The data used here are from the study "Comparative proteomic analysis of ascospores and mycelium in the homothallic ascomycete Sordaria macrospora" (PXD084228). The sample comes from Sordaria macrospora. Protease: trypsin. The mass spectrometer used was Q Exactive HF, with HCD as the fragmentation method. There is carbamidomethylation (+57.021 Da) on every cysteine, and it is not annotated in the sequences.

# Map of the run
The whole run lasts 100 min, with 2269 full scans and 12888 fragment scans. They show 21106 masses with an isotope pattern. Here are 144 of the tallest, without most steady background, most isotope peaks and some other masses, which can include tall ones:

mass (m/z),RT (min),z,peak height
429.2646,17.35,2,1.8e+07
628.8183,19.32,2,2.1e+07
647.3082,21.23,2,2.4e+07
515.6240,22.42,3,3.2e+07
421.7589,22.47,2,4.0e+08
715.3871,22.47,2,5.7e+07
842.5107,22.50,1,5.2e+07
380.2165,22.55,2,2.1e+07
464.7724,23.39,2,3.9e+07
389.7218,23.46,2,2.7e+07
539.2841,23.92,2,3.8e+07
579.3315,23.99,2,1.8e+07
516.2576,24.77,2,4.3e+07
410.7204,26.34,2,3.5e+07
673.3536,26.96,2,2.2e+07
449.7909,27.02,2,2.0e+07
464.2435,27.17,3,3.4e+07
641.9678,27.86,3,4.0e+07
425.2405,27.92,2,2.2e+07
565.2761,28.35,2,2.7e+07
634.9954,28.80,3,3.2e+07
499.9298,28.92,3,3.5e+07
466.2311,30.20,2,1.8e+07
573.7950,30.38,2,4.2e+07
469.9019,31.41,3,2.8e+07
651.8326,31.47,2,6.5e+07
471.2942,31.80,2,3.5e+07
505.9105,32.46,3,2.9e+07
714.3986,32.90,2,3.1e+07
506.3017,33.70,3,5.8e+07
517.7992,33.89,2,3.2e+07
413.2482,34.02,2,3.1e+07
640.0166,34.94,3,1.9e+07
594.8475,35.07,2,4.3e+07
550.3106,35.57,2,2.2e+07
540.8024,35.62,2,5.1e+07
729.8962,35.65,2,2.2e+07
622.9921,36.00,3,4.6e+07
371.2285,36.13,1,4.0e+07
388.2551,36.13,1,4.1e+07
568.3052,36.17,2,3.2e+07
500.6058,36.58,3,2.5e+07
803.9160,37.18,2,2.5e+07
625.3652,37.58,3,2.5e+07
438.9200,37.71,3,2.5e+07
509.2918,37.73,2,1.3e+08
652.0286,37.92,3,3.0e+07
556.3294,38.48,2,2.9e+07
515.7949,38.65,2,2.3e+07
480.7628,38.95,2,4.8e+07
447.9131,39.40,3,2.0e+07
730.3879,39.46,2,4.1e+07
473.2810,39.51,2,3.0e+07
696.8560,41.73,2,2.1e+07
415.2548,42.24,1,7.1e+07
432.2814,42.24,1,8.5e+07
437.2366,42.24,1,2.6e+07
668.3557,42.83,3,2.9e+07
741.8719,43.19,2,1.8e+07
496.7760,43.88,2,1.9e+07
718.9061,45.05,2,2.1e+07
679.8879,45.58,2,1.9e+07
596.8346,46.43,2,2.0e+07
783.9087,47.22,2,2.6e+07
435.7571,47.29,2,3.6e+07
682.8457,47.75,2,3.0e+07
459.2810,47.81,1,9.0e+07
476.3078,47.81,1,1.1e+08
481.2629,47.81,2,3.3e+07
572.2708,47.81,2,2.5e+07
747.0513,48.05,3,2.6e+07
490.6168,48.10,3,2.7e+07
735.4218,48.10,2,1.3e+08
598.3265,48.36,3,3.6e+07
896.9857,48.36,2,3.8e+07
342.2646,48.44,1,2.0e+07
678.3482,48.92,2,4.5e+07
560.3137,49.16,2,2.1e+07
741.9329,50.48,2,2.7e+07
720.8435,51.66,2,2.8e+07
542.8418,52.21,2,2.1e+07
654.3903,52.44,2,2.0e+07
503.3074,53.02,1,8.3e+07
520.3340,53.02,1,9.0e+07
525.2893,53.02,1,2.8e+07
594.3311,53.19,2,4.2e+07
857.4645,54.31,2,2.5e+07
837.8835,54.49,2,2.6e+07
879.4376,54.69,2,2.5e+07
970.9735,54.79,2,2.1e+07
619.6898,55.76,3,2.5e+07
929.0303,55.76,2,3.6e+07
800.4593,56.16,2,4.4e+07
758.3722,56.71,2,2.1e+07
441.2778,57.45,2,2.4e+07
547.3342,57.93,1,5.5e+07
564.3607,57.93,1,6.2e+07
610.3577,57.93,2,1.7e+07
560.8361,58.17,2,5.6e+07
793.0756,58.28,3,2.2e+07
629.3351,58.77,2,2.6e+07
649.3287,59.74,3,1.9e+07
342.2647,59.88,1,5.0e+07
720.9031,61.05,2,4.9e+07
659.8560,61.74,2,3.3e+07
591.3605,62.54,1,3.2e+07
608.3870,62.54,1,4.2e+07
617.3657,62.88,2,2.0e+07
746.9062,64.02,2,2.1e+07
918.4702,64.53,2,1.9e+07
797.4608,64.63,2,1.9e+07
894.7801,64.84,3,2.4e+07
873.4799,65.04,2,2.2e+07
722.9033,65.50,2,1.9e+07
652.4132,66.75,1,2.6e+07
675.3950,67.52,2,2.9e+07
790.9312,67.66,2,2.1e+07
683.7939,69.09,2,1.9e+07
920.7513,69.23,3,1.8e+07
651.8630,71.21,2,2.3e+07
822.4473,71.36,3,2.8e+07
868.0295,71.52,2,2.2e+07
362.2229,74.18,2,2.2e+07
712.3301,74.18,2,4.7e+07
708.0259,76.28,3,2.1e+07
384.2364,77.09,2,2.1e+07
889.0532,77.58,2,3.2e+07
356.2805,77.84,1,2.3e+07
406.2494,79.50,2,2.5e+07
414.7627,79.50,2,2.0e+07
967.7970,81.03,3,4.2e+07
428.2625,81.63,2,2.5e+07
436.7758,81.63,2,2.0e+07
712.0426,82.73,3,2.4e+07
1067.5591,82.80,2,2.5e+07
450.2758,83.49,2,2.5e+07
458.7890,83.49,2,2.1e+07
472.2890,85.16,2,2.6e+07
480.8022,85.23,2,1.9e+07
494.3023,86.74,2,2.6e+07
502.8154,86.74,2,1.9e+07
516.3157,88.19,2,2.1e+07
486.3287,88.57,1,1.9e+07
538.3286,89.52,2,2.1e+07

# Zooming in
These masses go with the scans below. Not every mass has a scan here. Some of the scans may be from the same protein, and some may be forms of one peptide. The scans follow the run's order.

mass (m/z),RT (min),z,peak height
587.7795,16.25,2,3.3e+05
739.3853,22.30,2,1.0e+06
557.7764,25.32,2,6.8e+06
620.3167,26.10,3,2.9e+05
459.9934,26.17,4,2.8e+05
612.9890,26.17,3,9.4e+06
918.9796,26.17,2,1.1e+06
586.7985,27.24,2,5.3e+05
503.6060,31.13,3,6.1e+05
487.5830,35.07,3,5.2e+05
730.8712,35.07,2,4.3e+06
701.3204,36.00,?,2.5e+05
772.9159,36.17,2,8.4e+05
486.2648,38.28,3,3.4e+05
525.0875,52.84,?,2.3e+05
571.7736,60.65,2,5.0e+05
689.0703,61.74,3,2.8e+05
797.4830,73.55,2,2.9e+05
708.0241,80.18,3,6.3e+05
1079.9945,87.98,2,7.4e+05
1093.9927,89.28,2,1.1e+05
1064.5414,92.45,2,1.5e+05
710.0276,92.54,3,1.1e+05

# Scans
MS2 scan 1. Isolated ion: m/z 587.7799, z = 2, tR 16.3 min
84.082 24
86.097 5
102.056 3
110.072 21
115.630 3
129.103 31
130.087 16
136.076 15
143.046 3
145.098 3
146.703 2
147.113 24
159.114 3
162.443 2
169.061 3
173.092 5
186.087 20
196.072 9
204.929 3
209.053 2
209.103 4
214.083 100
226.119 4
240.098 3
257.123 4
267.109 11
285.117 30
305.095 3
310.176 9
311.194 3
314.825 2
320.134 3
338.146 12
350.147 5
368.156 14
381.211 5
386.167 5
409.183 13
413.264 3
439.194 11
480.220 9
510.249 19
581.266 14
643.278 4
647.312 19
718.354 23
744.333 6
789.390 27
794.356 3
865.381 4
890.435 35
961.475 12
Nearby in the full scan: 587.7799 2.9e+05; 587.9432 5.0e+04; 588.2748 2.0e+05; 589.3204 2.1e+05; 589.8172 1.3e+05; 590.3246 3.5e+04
Peptide candidates:
  [Formyl]-NAATAAHEAYK [85%]
Protein: 14-3-3 domain-containing protein (SMACR_04577, A0A8S9A2I6)
Peak assignments: 214.08 (b2), 890.44 (y8), 129.10 (y1-H2O), 285.12 (b3), 789.39 (y7), 84.08 (Imm-K-NH3), 147.11 (y1), 718.35 (y6), 110.07 (Imm-H), 186.09 (a2), 647.31 (y5), 130.09 (y1-NH3), 136.08 (Imm-Y), 368.16 (b4-H2O), 409.18 (internal-AAHE), 961.48 (y9), 338.15 (internal-AHE), 439.19 (b5-H2O), 267.11 (b3-H2O), 310.18 (y2), 196.07 (b2-H2O), 381.21 (y3), 173.09 (internal-AT), 386.17 (b4), 865.38 (b9), 209.10 (internal-AH), 257.12 (a3), 102.06 (Imm-E), 320.13 (internal-AHE-H2O), 145.10 (internal-AT-CO), 143.05 (b1)

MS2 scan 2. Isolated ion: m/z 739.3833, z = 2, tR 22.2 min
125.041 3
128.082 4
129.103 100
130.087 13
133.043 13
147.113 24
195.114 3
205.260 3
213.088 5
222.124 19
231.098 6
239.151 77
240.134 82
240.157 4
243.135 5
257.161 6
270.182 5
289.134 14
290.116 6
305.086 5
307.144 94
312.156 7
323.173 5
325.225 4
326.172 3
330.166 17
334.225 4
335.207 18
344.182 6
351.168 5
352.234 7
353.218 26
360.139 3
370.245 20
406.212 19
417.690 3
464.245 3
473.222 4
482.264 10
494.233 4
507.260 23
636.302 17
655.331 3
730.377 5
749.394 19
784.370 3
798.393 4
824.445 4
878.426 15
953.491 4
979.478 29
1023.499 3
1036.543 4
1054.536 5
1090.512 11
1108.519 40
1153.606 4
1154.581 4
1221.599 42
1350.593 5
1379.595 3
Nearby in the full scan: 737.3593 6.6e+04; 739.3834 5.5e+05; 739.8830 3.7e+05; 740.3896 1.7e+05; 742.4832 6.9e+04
Peptide candidates:
  QKIETELETVCK [99%]
Protein: 14-3-3 domain-containing protein (SMACR_04577, A0A8S9A2I6)
Peak assignments: 129.10 (y1-H2O), 307.14 (y2), 240.13 (b2-NH3), 239.15 (b2-H2O), 1221.60 (y10), 1108.52 (y9), 979.48 (y8), 353.22 (b3-NH3), 147.11 (y1), 507.26 (y4), 370.25 (b3), 406.21 (y3), 636.30 (y5), 330.17 (internal-ETV), 878.43 (y7), 289.13 (y2-H2O), 130.09 (y1-NH3), 133.04 (Imm-C(cam)), 1090.51 (y9-H2O), 482.26 (b4-NH3), 352.23 (b3-H2O), 312.16 (internal-ETV-H2O), 290.12 (y2-NH3), 344.18 (internal-IET), 257.16 (b2), 231.10 (internal-ET), 1054.54 (b9-H2O), 213.09 (internal-ET-H2O), 243.14 (internal-IE), 730.38 (parent-H2O^2+), 1153.61 (b10-H2O), 473.22 (internal-IETE), 953.49 (b8-H2O), 824.45 (b7-H2O), 360.14 (internal-ETE), 326.17 (internal-IET-H2O)

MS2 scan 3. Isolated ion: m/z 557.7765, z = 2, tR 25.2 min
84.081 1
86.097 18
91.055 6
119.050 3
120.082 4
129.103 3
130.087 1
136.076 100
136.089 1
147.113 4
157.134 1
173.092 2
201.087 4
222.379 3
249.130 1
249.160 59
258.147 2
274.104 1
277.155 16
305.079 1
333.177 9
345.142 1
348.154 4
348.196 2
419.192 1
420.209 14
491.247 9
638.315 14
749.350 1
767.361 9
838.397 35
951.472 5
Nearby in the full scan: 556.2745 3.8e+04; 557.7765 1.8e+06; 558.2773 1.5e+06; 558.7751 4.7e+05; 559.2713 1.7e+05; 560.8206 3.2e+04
Peptide candidates:
  YLAEFASGEK [99%]
Protein: 14-3-3 domain-containing protein (SMACR_04577, A0A8S9A2I6)
Peak assignments: 136.08 (Imm-Y), 249.16 (a2), 838.40 (y8), 86.10 (Imm-L/I), 277.16 (b2), 638.32 (y6), 420.21 (y4), 333.18 (y3), 491.25 (y5), 767.36 (y7), 951.47 (y9), 120.08 (Imm-F), 348.15 (internal-AEF), 201.09 (internal-AE), 147.11 (y1), 129.10 (y1-H2O), 173.09 (internal-AE-CO), 348.20 (b3), 258.15 (y2-H2O), 84.08 (Imm-K-NH3), 749.35 (y7-H2O), 130.09 (y1-NH3), 274.10 (internal-SGE), 419.19 (internal-AEFA), 345.14 (internal-ASGE)

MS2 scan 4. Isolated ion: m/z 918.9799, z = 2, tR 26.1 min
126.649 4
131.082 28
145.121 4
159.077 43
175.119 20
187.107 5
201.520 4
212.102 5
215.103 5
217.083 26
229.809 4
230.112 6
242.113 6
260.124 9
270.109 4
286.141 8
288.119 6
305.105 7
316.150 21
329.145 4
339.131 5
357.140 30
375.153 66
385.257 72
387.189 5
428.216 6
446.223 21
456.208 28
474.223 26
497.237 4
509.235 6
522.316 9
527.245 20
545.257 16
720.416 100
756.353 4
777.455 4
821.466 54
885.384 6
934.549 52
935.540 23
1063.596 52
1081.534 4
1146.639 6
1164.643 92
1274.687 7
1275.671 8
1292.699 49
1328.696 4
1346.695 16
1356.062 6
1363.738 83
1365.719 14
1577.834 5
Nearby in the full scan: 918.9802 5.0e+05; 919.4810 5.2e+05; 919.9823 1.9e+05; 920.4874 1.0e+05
Peptide candidates:
  SATDVAQTELTPTHPIR [99%]
Protein: 14-3-3 domain-containing protein (SMACR_04577, A0A8S9A2I6)
Peak assignments: 720.42 (y6), 1164.64 (y10), 1363.74 (y12), 385.26 (y3), 375.15 (b4), 821.47 (y7), 934.55 (y8), 1063.60 (y9), 1292.70 (y11), 159.08 (b2), 357.14 (b4-H2O), 456.21 (b5-H2O), 131.08 (a2), 474.22 (b5), 217.08 (internal-TD), 446.22 (a5), 316.15 (internal-TDV), 527.25 (b6-H2O), 175.12 (y1), 545.26 (b6), 260.12 (b3), 522.32 (y4), 1275.67 (y11-NH3), 286.14 (internal-DVA), 1274.69 (y11-H2O), 288.12 (internal-ATD), 242.11 (b3-H2O), 1146.64 (y10-H2O), 187.11 (internal-DV-CO), 215.10 (internal-DV), 1577.83 (y14), 387.19 (internal-ATDV), 756.35 (b8-H2O), 270.11 (internal-ATD-H2O)

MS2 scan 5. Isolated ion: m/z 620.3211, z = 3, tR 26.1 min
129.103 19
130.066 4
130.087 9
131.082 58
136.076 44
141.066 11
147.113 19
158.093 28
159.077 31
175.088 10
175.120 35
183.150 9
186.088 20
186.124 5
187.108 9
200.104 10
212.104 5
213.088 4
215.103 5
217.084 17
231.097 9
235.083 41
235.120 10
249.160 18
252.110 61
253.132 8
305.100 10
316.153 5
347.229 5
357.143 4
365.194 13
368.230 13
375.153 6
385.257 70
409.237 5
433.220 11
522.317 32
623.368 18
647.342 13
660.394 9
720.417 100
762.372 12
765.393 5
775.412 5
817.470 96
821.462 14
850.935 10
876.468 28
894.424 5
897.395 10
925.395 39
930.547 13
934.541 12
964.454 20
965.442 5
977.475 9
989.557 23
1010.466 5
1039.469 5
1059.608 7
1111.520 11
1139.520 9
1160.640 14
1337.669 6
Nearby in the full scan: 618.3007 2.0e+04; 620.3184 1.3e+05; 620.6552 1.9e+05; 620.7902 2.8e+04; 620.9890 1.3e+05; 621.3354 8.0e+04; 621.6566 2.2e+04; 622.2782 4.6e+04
Against scan 4, the neutral mass is about 22.00 Da heavier. Shared peaks include scan 4's b2, b4, y1, y3, y4, y6, y7 and y8.
Peptide candidates:
  SATDVAQTELTPTHPIR + a sodium ion in place of a proton (+21.982 Da) (site open) [90%]
Protein: 14-3-3 domain-containing protein (SMACR_04577, A0A8S9A2I6)
Peak assignments: 720.42 (y6), 385.26 (y3), 131.08 (a2), 925.40 (b9), 175.12 (y1), 522.32 (y4), 159.08 (b2), 158.09 (y1-NH3), 623.37 (y5), 217.08 (internal-TD), 821.46 (y7), 368.23 (y3-NH3), 934.54 (y8), 433.22 (internal-PTHP), 141.07 (b2-H2O), 850.94 (y15^2+), 235.12 (internal-HP), 200.10 (internal-AQ), 897.40 (a9), 187.11 (internal-DV-CO), 1139.52 (b11), 375.15 (b4), 215.10 (internal-DV), 316.15 (internal-TDV), 357.14 (b4-H2O)

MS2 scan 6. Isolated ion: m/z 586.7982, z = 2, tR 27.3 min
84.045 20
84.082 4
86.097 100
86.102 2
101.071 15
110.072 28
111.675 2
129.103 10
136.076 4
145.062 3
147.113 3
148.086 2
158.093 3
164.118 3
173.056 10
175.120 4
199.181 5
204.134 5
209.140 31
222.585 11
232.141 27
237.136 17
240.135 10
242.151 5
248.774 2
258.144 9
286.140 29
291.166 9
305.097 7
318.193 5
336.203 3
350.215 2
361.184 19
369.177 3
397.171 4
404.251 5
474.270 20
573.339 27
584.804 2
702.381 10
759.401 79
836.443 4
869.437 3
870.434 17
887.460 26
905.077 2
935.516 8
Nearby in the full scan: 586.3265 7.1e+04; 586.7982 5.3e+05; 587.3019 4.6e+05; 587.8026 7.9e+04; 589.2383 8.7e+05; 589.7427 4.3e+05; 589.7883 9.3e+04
Peptide candidates:
  DGLQGEVIEGR [99%]
Protein: RRM domain-containing protein (SMACR_04425, A0A8S8ZS41)
Peak assignments: 86.10 (Imm-L/I), 759.40 (y7), 286.14 (b3), 573.34 (y5), 232.14 (y2), 887.46 (y8), 474.27 (y4), 84.05 (Imm-E-H2O), 361.18 (y3), 870.43 (y8-NH3), 101.07 (Imm-Q), 173.06 (b2), 702.38 (y6), 258.14 (a3), 242.15 (internal-LQ), 397.17 (b4-NH3), 175.12 (y1), 145.06 (a2), 158.09 (y1-NH3)

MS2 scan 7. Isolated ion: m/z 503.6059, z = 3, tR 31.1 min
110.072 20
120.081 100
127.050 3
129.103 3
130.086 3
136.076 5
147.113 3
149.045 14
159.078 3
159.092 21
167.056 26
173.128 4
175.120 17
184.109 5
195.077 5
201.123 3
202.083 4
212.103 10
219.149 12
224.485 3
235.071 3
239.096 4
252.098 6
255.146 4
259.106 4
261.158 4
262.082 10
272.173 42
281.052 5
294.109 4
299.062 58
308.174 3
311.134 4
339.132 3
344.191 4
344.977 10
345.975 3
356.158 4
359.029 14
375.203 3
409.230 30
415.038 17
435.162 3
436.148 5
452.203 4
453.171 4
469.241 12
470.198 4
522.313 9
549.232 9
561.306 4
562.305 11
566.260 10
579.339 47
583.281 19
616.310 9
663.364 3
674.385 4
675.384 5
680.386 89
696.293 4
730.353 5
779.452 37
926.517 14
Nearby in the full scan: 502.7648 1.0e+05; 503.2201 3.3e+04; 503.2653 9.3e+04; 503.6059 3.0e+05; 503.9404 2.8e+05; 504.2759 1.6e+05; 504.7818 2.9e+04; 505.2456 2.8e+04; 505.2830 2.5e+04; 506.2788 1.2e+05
Peptide candidates:
  NPGSNLFVTGIHPR [99%]
Protein: RRM domain-containing protein (SMACR_04425, A0A8S8ZS41)
Peak assignments: 120.08 (Imm-F), 680.39 (y6), 579.34 (y5), 272.17 (y2), 779.45 (y7), 409.23 (y3), 110.07 (Imm-H), 583.28 (b6), 175.12 (y1), 926.52 (y8), 469.24 (internal-PGSNL), 562.31 (y5-NH3), 566.26 (b6-NH3), 212.10 (b2), 616.31 (internal-PGSNLF), 522.31 (y4), 252.10 (b3-NH3), 195.08 (b2-NH3), 730.35 (b7), 184.11 (a2), 173.13 (internal-VT-CO), 470.20 (b5), 255.15 (y2-NH3), 453.17 (b5-NH3), 202.08 (internal-SN), 259.11 (internal-GSN), 261.16 (internal-LF), 356.16 (b4), 159.08 (internal-TG), 308.17 (internal-GIH), 339.13 (b4-NH3), 201.12 (internal-VT), 375.20 (internal-NLF), 663.36 (y6-NH3)

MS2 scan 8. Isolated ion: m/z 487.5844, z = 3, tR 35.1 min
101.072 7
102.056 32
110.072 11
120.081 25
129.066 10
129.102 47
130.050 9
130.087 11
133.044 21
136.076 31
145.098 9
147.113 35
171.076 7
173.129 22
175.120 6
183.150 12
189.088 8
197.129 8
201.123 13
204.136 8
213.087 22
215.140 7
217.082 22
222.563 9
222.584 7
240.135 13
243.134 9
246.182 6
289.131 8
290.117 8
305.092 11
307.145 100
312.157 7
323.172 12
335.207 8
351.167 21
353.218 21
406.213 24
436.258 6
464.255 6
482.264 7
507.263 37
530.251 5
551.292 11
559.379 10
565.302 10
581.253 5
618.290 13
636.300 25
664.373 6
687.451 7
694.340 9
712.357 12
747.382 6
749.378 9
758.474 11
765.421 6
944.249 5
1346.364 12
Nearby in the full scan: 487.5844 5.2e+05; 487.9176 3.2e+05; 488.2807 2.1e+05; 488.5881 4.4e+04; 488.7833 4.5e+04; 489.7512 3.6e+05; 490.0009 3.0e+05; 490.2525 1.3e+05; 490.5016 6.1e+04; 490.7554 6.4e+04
Against scan 2, the neutral mass is about 17.02 Da lighter. Shared peaks include that scan's y1, y2, y3, y4 and y5. Moved by the same mass: that scan's b2 to 240.14, b3 to 353.22.
Peptide candidates:
  [Gln->pyro-Glu]-QKIETELETVCK [99%]
Protein: 14-3-3 domain-containing protein (SMACR_04577, A0A8S9A2I6)
Peak assignments: 307.15 (y2), 129.10 (y1-H2O), 507.26 (y4), 147.11 (y1), 102.06 (Imm-E), 636.30 (y5), 406.21 (y3), 173.13 (internal-TV-CO), 353.22 (b3), 133.04 (Imm-C(cam)), 618.29 (y5-H2O), 201.12 (internal-TV), 240.14 (b2), 712.36 (b6), 130.09 (y1-NH3), 565.30 (b5-H2O), 243.13 (internal-IE), 749.38 (y6), 694.34 (b6-H2O), 290.12 (y2-NH3), 289.13 (y2-H2O), 335.21 (b3-H2O), 482.26 (b4), 101.07 (Imm-Q), 215.14 (internal-IE-CO), 464.26 (b4-H2O)

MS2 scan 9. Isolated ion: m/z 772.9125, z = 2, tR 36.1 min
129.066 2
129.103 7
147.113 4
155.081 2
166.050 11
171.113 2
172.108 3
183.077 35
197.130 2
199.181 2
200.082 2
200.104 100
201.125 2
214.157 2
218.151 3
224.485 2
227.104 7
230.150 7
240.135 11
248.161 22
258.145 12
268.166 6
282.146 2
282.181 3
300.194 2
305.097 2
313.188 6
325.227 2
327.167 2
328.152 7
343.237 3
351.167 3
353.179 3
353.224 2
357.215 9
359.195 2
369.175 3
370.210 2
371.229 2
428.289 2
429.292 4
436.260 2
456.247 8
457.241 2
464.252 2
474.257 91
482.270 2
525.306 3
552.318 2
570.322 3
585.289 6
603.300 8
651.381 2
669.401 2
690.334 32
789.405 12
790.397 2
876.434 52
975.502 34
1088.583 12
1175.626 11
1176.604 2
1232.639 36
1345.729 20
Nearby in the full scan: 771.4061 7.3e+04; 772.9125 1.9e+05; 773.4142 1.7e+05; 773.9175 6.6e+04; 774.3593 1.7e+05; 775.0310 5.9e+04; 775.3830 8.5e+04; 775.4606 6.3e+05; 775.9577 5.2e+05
Peptide candidates:
  AQIGSLVSVSEPETK [99%]
Protein: Enoyl reductase (ER) domain-containing protein (SMACR_06812, A0A8S8ZI93)
Peak assignments: 200.10 (b2), 474.26 (y4), 876.43 (y8), 1232.64 (y12), 183.08 (b2-NH3), 975.50 (y9), 690.33 (y6), 248.16 (y2), 1345.73 (y13), 789.41 (y7), 1088.58 (y10), 258.15 (internal-IGS), 240.14 (internal-IGS-H2O), 1175.63 (y11), 357.22 (internal-GSLV), 603.30 (y5), 456.25 (y4-H2O), 227.10 (internal-EP), 129.10 (y1-H2O), 328.15 (internal-PET), 230.15 (y2-H2O), 585.29 (y5-H2O), 313.19 (b3), 147.11 (y1), 570.32 (b6), 282.18 (internal-SLV-H2O), 353.18 (b4-NH3), 172.11 (a2), 552.32 (b6-H2O), 359.20 (y3-H2O), 201.13 (internal-SL), 171.11 (internal-IG), 651.38 (b7-H2O), 457.24 (b5), 300.19 (internal-SLV), 669.40 (b7), 371.23 (internal-IGSL), 370.21 (b4)

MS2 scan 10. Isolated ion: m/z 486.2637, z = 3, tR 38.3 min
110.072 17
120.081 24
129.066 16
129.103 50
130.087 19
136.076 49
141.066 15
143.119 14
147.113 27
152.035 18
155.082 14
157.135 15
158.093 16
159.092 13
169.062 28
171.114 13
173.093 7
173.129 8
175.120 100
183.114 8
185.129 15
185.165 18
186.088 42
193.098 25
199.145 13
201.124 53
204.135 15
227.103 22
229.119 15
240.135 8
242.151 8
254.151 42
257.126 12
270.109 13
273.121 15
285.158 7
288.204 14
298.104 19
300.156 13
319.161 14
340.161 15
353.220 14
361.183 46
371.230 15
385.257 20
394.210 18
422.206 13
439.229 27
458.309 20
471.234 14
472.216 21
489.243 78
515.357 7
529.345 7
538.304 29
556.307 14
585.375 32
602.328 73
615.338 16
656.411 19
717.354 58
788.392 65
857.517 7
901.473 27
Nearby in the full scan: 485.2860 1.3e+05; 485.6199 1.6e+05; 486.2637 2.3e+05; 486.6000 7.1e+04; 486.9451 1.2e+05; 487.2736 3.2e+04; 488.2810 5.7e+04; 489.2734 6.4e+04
Peptide candidates:
  GQATVVIADIQADR [99%]
Protein: Enoyl reductase (ER) domain-containing protein (SMACR_06812, A0A8S8ZI93)
Peak assignments: 175.12 (y1), 489.24 (y4), 602.33 (y5), 788.39 (y7), 717.35 (y6), 201.12 (internal-TV), 361.18 (y3), 186.09 (b2), 538.30 (b6-H2O), 169.06 (b2-NH3), 901.47 (y8), 439.23 (b5-H2O), 472.22 (y4-NH3), 158.09 (a2), 371.23 (internal-ATVV), 157.14 (internal-IA-CO), 229.12 (internal-DI), 185.13 (internal-IA), 340.16 (b4-H2O), 273.12 (y2-NH3), 155.08 (internal-AT-H2O), 471.23 (y4-H2O), 556.31 (b6), 199.15 (internal-VV), 300.16 (internal-IAD), 257.13 (b3), 183.11 (internal-TV-H2O), 173.13 (internal-TV-CO), 242.15 (internal-IQ), 173.09 (internal-AT)

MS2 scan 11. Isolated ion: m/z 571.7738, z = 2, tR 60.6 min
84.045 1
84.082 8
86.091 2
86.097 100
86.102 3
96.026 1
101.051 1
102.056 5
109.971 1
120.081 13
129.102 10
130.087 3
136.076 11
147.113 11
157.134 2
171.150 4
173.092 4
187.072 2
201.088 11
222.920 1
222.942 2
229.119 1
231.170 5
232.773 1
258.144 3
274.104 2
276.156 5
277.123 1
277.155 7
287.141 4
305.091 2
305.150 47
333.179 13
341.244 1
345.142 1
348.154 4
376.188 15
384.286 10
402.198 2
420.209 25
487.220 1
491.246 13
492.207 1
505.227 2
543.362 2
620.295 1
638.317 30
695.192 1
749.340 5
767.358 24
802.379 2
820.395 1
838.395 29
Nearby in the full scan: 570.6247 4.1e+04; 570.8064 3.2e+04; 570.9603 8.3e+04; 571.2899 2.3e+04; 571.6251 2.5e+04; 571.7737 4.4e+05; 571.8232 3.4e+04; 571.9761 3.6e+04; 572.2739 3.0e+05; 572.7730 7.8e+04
Compared with scan 3, this peptide measures about 27.99 Da heavier. The peaks in common include that scan's y1, y3, y4, y5, y6, y7 and y8. Shifted by that mass: that scan's b2 to 305.15, b3 to 376.19.
Peptide candidates:
  [Formyl]-YLAEFASGEK [85%]
Protein: 14-3-3 domain-containing protein (SMACR_04577, A0A8S9A2I6)
Peak assignments: 86.10 (Imm-L/I), 305.15 (b2), 638.32 (y6), 838.40 (y8), 420.21 (y4), 767.36 (y7), 376.19 (b3), 491.25 (y5), 333.18 (y3), 120.08 (Imm-F), 147.11 (y1), 201.09 (internal-AE), 136.08 (Imm-Y), 129.10 (y1-H2O), 84.08 (Imm-K-NH3), 277.16 (a2), 276.16 (y2), 749.34 (y7-H2O), 102.06 (Imm-E), 173.09 (internal-AE-CO), 348.15 (internal-AEF), 287.14 (b2-H2O), 130.09 (y1-NH3), 258.14 (y2-H2O), 274.10 (internal-SGE), 402.20 (y4-H2O), 505.23 (b4), 187.07 (internal-GE), 487.22 (b4-H2O), 345.14 (internal-ASGE), 84.05 (Imm-E-H2O)

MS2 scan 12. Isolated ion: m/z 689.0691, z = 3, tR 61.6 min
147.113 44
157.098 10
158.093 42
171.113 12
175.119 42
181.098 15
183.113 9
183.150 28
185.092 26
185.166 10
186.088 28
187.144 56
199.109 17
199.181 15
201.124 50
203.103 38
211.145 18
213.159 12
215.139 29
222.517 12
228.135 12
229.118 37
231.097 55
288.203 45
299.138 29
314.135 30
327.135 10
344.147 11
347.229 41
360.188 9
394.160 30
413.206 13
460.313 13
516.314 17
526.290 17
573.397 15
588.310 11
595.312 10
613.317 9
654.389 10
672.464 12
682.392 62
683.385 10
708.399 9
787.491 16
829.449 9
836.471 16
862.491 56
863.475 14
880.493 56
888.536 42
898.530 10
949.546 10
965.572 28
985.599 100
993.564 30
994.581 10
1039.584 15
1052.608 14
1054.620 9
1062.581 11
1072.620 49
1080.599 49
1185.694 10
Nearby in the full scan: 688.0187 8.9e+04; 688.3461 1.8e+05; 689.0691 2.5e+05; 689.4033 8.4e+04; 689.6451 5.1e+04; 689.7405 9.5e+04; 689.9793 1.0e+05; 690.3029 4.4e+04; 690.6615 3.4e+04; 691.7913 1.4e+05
Peptide candidates:
  VESRPLPTLSPTDVLISIK [99%]
Protein: Enoyl reductase (ER) domain-containing protein (SMACR_06812, A0A8S8ZI93)
Peak assignments: 985.60 (y9), 682.39 (b6), 187.14 (internal-TL-CO), 880.49 (b8), 862.49 (b8-H2O), 201.12 (a2), 1080.60 (b10), 1072.62 (y10), 147.11 (y1), 888.54 (y8), 347.23 (y3), 229.12 (b2), 993.56 (b9), 314.14 (internal-PTD), 215.14 (internal-TL), 965.57 (a9), 183.15 (internal-PL-CO), 185.09 (internal-SP), 211.15 (internal-PL), 526.29 (internal-PTDVL), 199.11 (internal-PT), 787.49 (y7), 573.40 (y5), 181.10 (internal-PT-H2O), 1052.61 (a10), 863.48 (b8-NH3), 460.31 (y4), 413.21 (internal-PTDV), 171.11 (internal-PT-CO), 213.16 (internal-VL), 672.46 (y6), 1062.58 (b10-H2O), 185.17 (internal-VL-CO), 157.10 (internal-SP-CO), 683.39 (parent-NH3^3+), 654.39 (a6), 1185.69 (y11), 1054.62 (y10-H2O)

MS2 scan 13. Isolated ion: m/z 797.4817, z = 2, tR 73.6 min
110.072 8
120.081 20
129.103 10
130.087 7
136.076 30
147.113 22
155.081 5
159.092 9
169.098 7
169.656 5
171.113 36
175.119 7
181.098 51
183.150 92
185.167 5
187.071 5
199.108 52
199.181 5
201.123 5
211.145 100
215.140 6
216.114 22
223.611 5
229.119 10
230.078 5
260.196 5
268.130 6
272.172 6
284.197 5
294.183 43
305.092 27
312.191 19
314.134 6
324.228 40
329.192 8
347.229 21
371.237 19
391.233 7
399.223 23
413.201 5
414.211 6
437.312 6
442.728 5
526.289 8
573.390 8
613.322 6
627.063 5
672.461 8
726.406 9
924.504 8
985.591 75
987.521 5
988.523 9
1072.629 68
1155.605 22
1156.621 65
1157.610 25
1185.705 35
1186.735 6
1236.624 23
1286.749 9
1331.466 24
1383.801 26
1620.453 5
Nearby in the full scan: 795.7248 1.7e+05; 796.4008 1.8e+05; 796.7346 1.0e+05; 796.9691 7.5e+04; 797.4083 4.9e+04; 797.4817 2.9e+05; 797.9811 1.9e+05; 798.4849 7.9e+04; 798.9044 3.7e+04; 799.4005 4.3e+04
Against scan 12, the neutral mass is about 471.24 Da lighter. Shared peaks include scan 12's y1, y3, y5, y6, y9, y10 and y11.
Peptide candidates:
  PLPTLSPTDVLISIK [98%]
Protein: Enoyl reductase (ER) domain-containing protein (SMACR_06812, A0A8S8ZI93)
Peak assignments: 211.15 (b2), 183.15 (a2), 985.59 (y9), 1072.63 (y10), 294.18 (internal-LPT-H2O), 1185.71 (y11), 1383.80 (y13), 399.22 (internal-PTLS), 147.11 (y1), 347.23 (y3), 312.19 (internal-LPT), 129.10 (y1-H2O), 1286.75 (y12), 573.39 (y5), 526.29 (internal-PTDVL), 672.46 (y6), 130.09 (y1-NH3), 391.23 (b4-H2O), 314.13 (internal-PTD), 413.20 (internal-PTDV), 260.20 (y2)

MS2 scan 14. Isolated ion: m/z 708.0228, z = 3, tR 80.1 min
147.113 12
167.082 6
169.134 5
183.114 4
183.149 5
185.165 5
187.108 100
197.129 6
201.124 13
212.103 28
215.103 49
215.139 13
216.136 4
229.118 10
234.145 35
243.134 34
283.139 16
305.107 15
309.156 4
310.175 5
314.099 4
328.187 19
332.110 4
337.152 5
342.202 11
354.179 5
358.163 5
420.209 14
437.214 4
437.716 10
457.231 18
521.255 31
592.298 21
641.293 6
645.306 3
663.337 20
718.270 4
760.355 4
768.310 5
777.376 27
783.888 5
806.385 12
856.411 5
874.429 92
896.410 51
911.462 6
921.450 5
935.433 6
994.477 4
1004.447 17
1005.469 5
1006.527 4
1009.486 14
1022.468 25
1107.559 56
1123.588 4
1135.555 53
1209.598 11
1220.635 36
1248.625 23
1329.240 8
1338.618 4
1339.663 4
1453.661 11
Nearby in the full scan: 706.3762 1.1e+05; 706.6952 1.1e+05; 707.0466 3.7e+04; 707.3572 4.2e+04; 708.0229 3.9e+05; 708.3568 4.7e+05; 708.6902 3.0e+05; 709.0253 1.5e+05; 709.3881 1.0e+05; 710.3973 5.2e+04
Peptide candidates:
  DVLEVLDESLIPNAATGESK with a sodium ion in place of a proton (+21.982 Da); the site is not settled [90%]
Protein: 14-3-3 domain-containing protein (SMACR_04577, A0A8S9A2I6)
Peak assignments: 187.11 (a2), 874.43 (y9), 1107.56 (a10), 1135.56 (b10), 215.10 (b2), 1220.64 (a11), 234.15 (y2), 243.13 (internal-LE), 521.26 (y5), 212.10 (internal-PN), 777.38 (y8), 1022.47 (b9), 1248.63 (b11), 592.30 (y6), 663.34 (y7), 328.19 (b3), 457.23 (b4), 1004.45 (b9-H2O), 283.14 (internal-PNA), 420.21 (y4), 201.12 (internal-SL), 215.14 (internal-LE-CO), 806.39 (b7), 147.11 (y1), 1453.66 (y14), 342.20 (internal-VLE), 229.12 (internal-EV), 437.72 (y9^2+), 935.43 (b8), 856.41 (y9-H2O), 310.18 (b3-H2O), 783.89 (y15^2+), 354.18 (internal-PNAA), 994.48 (a9), 183.11 (internal-SL-H2O), 216.14 (y2-H2O), 760.36 (y8-NH3)

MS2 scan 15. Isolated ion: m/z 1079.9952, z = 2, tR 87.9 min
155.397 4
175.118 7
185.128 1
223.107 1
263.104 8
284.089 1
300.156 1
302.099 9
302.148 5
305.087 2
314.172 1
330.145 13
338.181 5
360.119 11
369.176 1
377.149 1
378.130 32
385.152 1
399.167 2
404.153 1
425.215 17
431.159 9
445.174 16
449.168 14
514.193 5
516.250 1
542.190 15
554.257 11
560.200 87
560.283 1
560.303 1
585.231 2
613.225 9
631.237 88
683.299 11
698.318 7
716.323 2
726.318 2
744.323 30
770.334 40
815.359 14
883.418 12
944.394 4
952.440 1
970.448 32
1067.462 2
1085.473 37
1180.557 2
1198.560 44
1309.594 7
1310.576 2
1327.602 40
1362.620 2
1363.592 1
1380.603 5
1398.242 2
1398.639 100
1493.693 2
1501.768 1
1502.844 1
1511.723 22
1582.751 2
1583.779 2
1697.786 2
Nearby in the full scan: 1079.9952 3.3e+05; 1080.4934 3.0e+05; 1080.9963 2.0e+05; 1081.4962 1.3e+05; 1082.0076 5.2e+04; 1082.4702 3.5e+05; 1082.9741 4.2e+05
Peptide candidates:
  QAFDDAIAELDSLSEESYR [99%]
Protein: 14-3-3 domain-containing protein (SMACR_04577, A0A8S9A2I6)
Peak assignments: 1398.64 (y12), 631.24 (b6-NH3), 560.20 (b5-NH3), 1198.56 (y10), 1327.60 (y11), 770.33 (y6), 1085.47 (y9), 378.13 (internal-FDD), 970.45 (y8), 744.32 (b7-NH3), 1511.72 (y13), 425.22 (y3), 445.17 (b4-NH3), 815.36 (b8-NH3), 449.17 (internal-AFDD), 330.15 (b3-NH3), 883.42 (y7), 683.30 (y5), 554.26 (y4), 302.10 (internal-DDA), 263.10 (internal-FD), 1309.59 (y11-H2O), 175.12 (y1), 338.18 (y2), 944.39 (b9-NH3), 1582.75 (y14), 1310.58 (y11-NH3), 1180.56 (y10-H2O), 1067.46 (y9-H2O), 1697.79 (y15), 314.17 (internal-IAE), 300.16 (internal-DAI), 185.13 (internal-AI), 952.44 (y8-H2O)

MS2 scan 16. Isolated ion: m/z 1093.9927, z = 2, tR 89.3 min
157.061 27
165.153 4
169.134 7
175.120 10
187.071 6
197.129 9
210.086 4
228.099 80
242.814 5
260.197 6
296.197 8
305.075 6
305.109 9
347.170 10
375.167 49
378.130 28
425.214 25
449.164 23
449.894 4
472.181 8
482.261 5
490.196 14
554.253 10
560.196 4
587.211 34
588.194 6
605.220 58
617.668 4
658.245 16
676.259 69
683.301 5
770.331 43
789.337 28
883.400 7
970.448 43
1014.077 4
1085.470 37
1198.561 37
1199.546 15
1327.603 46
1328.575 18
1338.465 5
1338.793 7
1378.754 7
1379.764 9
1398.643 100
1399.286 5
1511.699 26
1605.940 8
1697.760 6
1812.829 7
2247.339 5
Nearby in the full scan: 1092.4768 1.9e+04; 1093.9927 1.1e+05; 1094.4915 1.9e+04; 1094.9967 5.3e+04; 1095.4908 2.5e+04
Relative to scan 15, the neutral mass is about 27.99 Da heavier. The peaks in common include scan 15's y7, y8, y9, y10, y11, y12, y13 and y15.
Peptide candidates:
  [Formyl]-QAFDDAIAELDSLSEESYR [90%]
Protein: 14-3-3 domain-containing protein (SMACR_04577, A0A8S9A2I6)
Peak assignments: 1398.64 (y12), 228.10 (b2), 676.26 (b6), 605.22 (b5), 375.17 (b3), 1327.60 (y11), 970.45 (y8), 770.33 (y6), 1198.56 (y10), 1085.47 (y9), 587.21 (b5-H2O), 789.34 (b7), 378.13 (internal-FDD), 157.06 (b1), 1511.70 (y13), 425.21 (y3), 449.16 (internal-AFDD), 658.25 (b6-H2O), 490.20 (b4), 175.12 (y1), 347.17 (a3), 554.25 (y4), 472.18 (b4-H2O), 883.40 (y7), 1812.83 (y16), 1697.76 (y15), 187.07 (internal-DA), 588.19 (b5-NH3), 683.30 (y5), 210.09 (b2-H2O)

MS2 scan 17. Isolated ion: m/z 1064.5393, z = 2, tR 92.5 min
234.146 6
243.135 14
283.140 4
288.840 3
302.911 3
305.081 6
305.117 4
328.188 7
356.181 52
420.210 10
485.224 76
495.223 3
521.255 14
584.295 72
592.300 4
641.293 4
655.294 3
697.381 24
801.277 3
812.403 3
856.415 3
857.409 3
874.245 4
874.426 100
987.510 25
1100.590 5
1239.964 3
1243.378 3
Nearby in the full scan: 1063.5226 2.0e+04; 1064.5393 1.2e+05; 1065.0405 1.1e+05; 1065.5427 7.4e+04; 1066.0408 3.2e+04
Relative to scan 14, this peptide measures about 6.02 Da heavier. Shared peaks include scan 14's y2, y4, y5, y6 and y9. Moved by the same mass: that scan's b7 to 812.40.
Peptide candidates:
  [Formyl]-DVLEVLDESLIPNAATGESK [90%]
Protein: 14-3-3 domain-containing protein (SMACR_04577, A0A8S9A2I6)
Peak assignments: 874.43 (y9), 485.22 (b4), 584.30 (b5), 356.18 (b3), 987.51 (y10), 697.38 (b6), 521.26 (y5), 243.14 (internal-LE), 420.21 (y4), 328.19 (a3), 234.15 (y2), 1100.59 (y11), 592.30 (y6), 283.14 (internal-PNA), 857.41 (y9-NH3), 856.42 (y9-H2O), 812.40 (b7)

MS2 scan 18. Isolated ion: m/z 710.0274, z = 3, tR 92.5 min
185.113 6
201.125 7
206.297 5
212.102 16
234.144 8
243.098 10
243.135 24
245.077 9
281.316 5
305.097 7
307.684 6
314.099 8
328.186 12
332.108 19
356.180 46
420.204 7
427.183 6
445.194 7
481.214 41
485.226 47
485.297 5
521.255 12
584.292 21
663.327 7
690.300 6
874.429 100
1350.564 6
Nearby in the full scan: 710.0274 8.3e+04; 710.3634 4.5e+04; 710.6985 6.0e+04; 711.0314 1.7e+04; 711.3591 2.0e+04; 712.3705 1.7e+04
Peptide candidates:
  [Formyl]-DVLEVLDESLIPNAATGESK [40%]
Protein: 14-3-3 domain-containing protein (SMACR_04577, A0A8S9A2I6), if the peptide is right
Peak assignments: 874.43 (y9), 485.23 (b4), 356.18 (b3), 243.14 (internal-LE), 584.29 (b5), 332.11 (internal-DES), 212.10 (internal-PN), 521.26 (y5), 328.19 (a3), 243.10 (b2), 245.08 (internal-DE), 314.10 (internal-DES-H2O), 234.14 (y2), 663.33 (y7), 420.20 (y4), 445.19 (internal-LDES)

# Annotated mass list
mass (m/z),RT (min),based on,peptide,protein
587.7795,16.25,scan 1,[Formyl]-NAATAAHEAYK,14-3-3 domain-containing protein (A0A8S9A2I6)
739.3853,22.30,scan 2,QKIETELETVCK,14-3-3 domain-containing protein (A0A8S9A2I6)
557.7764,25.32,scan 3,YLAEFASGEK,14-3-3 domain-containing protein (A0A8S9A2I6)
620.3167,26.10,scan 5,SATDVAQTELTPTHPIR with a sodium ion in place of a proton (+21.982 Da) (unlocalised),14-3-3 domain-containing protein (A0A8S9A2I6)
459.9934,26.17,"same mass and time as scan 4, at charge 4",SATDVAQTELTPTHPIR,14-3-3 domain-containing protein (A0A8S9A2I6)
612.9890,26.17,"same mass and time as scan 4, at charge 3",SATDVAQTELTPTHPIR,14-3-3 domain-containing protein (A0A8S9A2I6)
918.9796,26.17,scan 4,SATDVAQTELTPTHPIR,14-3-3 domain-containing protein (A0A8S9A2I6)
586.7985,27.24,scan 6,DGLQGEVIEGR,RRM domain-containing protein (A0A8S8ZS41)
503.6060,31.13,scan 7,NPGSNLFVTGIHPR,RRM domain-containing protein (A0A8S8ZS41)
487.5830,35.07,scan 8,[Gln->pyro-Glu]-QKIETELETVCK,14-3-3 domain-containing protein (A0A8S9A2I6)
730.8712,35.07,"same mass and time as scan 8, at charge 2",[Gln->pyro-Glu]-QKIETELETVCK,14-3-3 domain-containing protein (A0A8S9A2I6)
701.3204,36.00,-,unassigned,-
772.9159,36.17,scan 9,AQIGSLVSVSEPETK,Enoyl reductase (ER) domain-containing protein (A0A8S8ZI93)
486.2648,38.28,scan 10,GQATVVIADIQADR,Enoyl reductase (ER) domain-containing protein (A0A8S8ZI93)
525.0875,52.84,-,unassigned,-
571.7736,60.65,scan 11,[Formyl]-YLAEFASGEK,14-3-3 domain-containing protein (A0A8S9A2I6)
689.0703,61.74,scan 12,VESRPLPTLSPTDVLISIK,Enoyl reductase (ER) domain-containing protein (A0A8S8ZI93)
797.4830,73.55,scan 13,PLPTLSPTDVLISIK,Enoyl reductase (ER) domain-containing protein (A0A8S8ZI93)
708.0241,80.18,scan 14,DVLEVLDESLIPNAATGESK + a sodium ion in place of a proton (+21.982 Da) (site open),14-3-3 domain-containing protein (A0A8S9A2I6)
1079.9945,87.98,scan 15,QAFDDAIAELDSLSEESYR,14-3-3 domain-containing protein (A0A8S9A2I6)
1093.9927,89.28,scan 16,[Formyl]-QAFDDAIAELDSLSEESYR,14-3-3 domain-containing protein (A0A8S9A2I6)
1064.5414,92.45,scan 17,[Formyl]-DVLEVLDESLIPNAATGESK,14-3-3 domain-containing protein (A0A8S9A2I6)
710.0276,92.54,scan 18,[Formyl]-DVLEVLDESLIPNAATGESK (only a guess),"14-3-3 domain-containing protein (A0A8S9A2I6), if the peptide is right"

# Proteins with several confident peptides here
- Scans 1, 2, 3, 4, 5, 8, 11, 14, 15, 16 and 17: 6 peptides of 14-3-3 domain-containing protein (SMACR_04577, A0A8S9A2I6). These scans cover residues 67-98, 111-120, 123-150 and 177-195 of its 247 residues. Scan 18 may belong here too.
- Scans 6 and 7: 2 peptides of RRM domain-containing protein (SMACR_04425, A0A8S8ZS41). These scans cover residues 71-84 and 133-143 of its 344 residues.
- Scans 9, 10, 12 and 13: 4 peptides of Enoyl reductase (ER) domain-containing protein (SMACR_06812, A0A8S8ZI93). These scans cover residues 18-36, 177-191 and 218-231 of its 406 residues.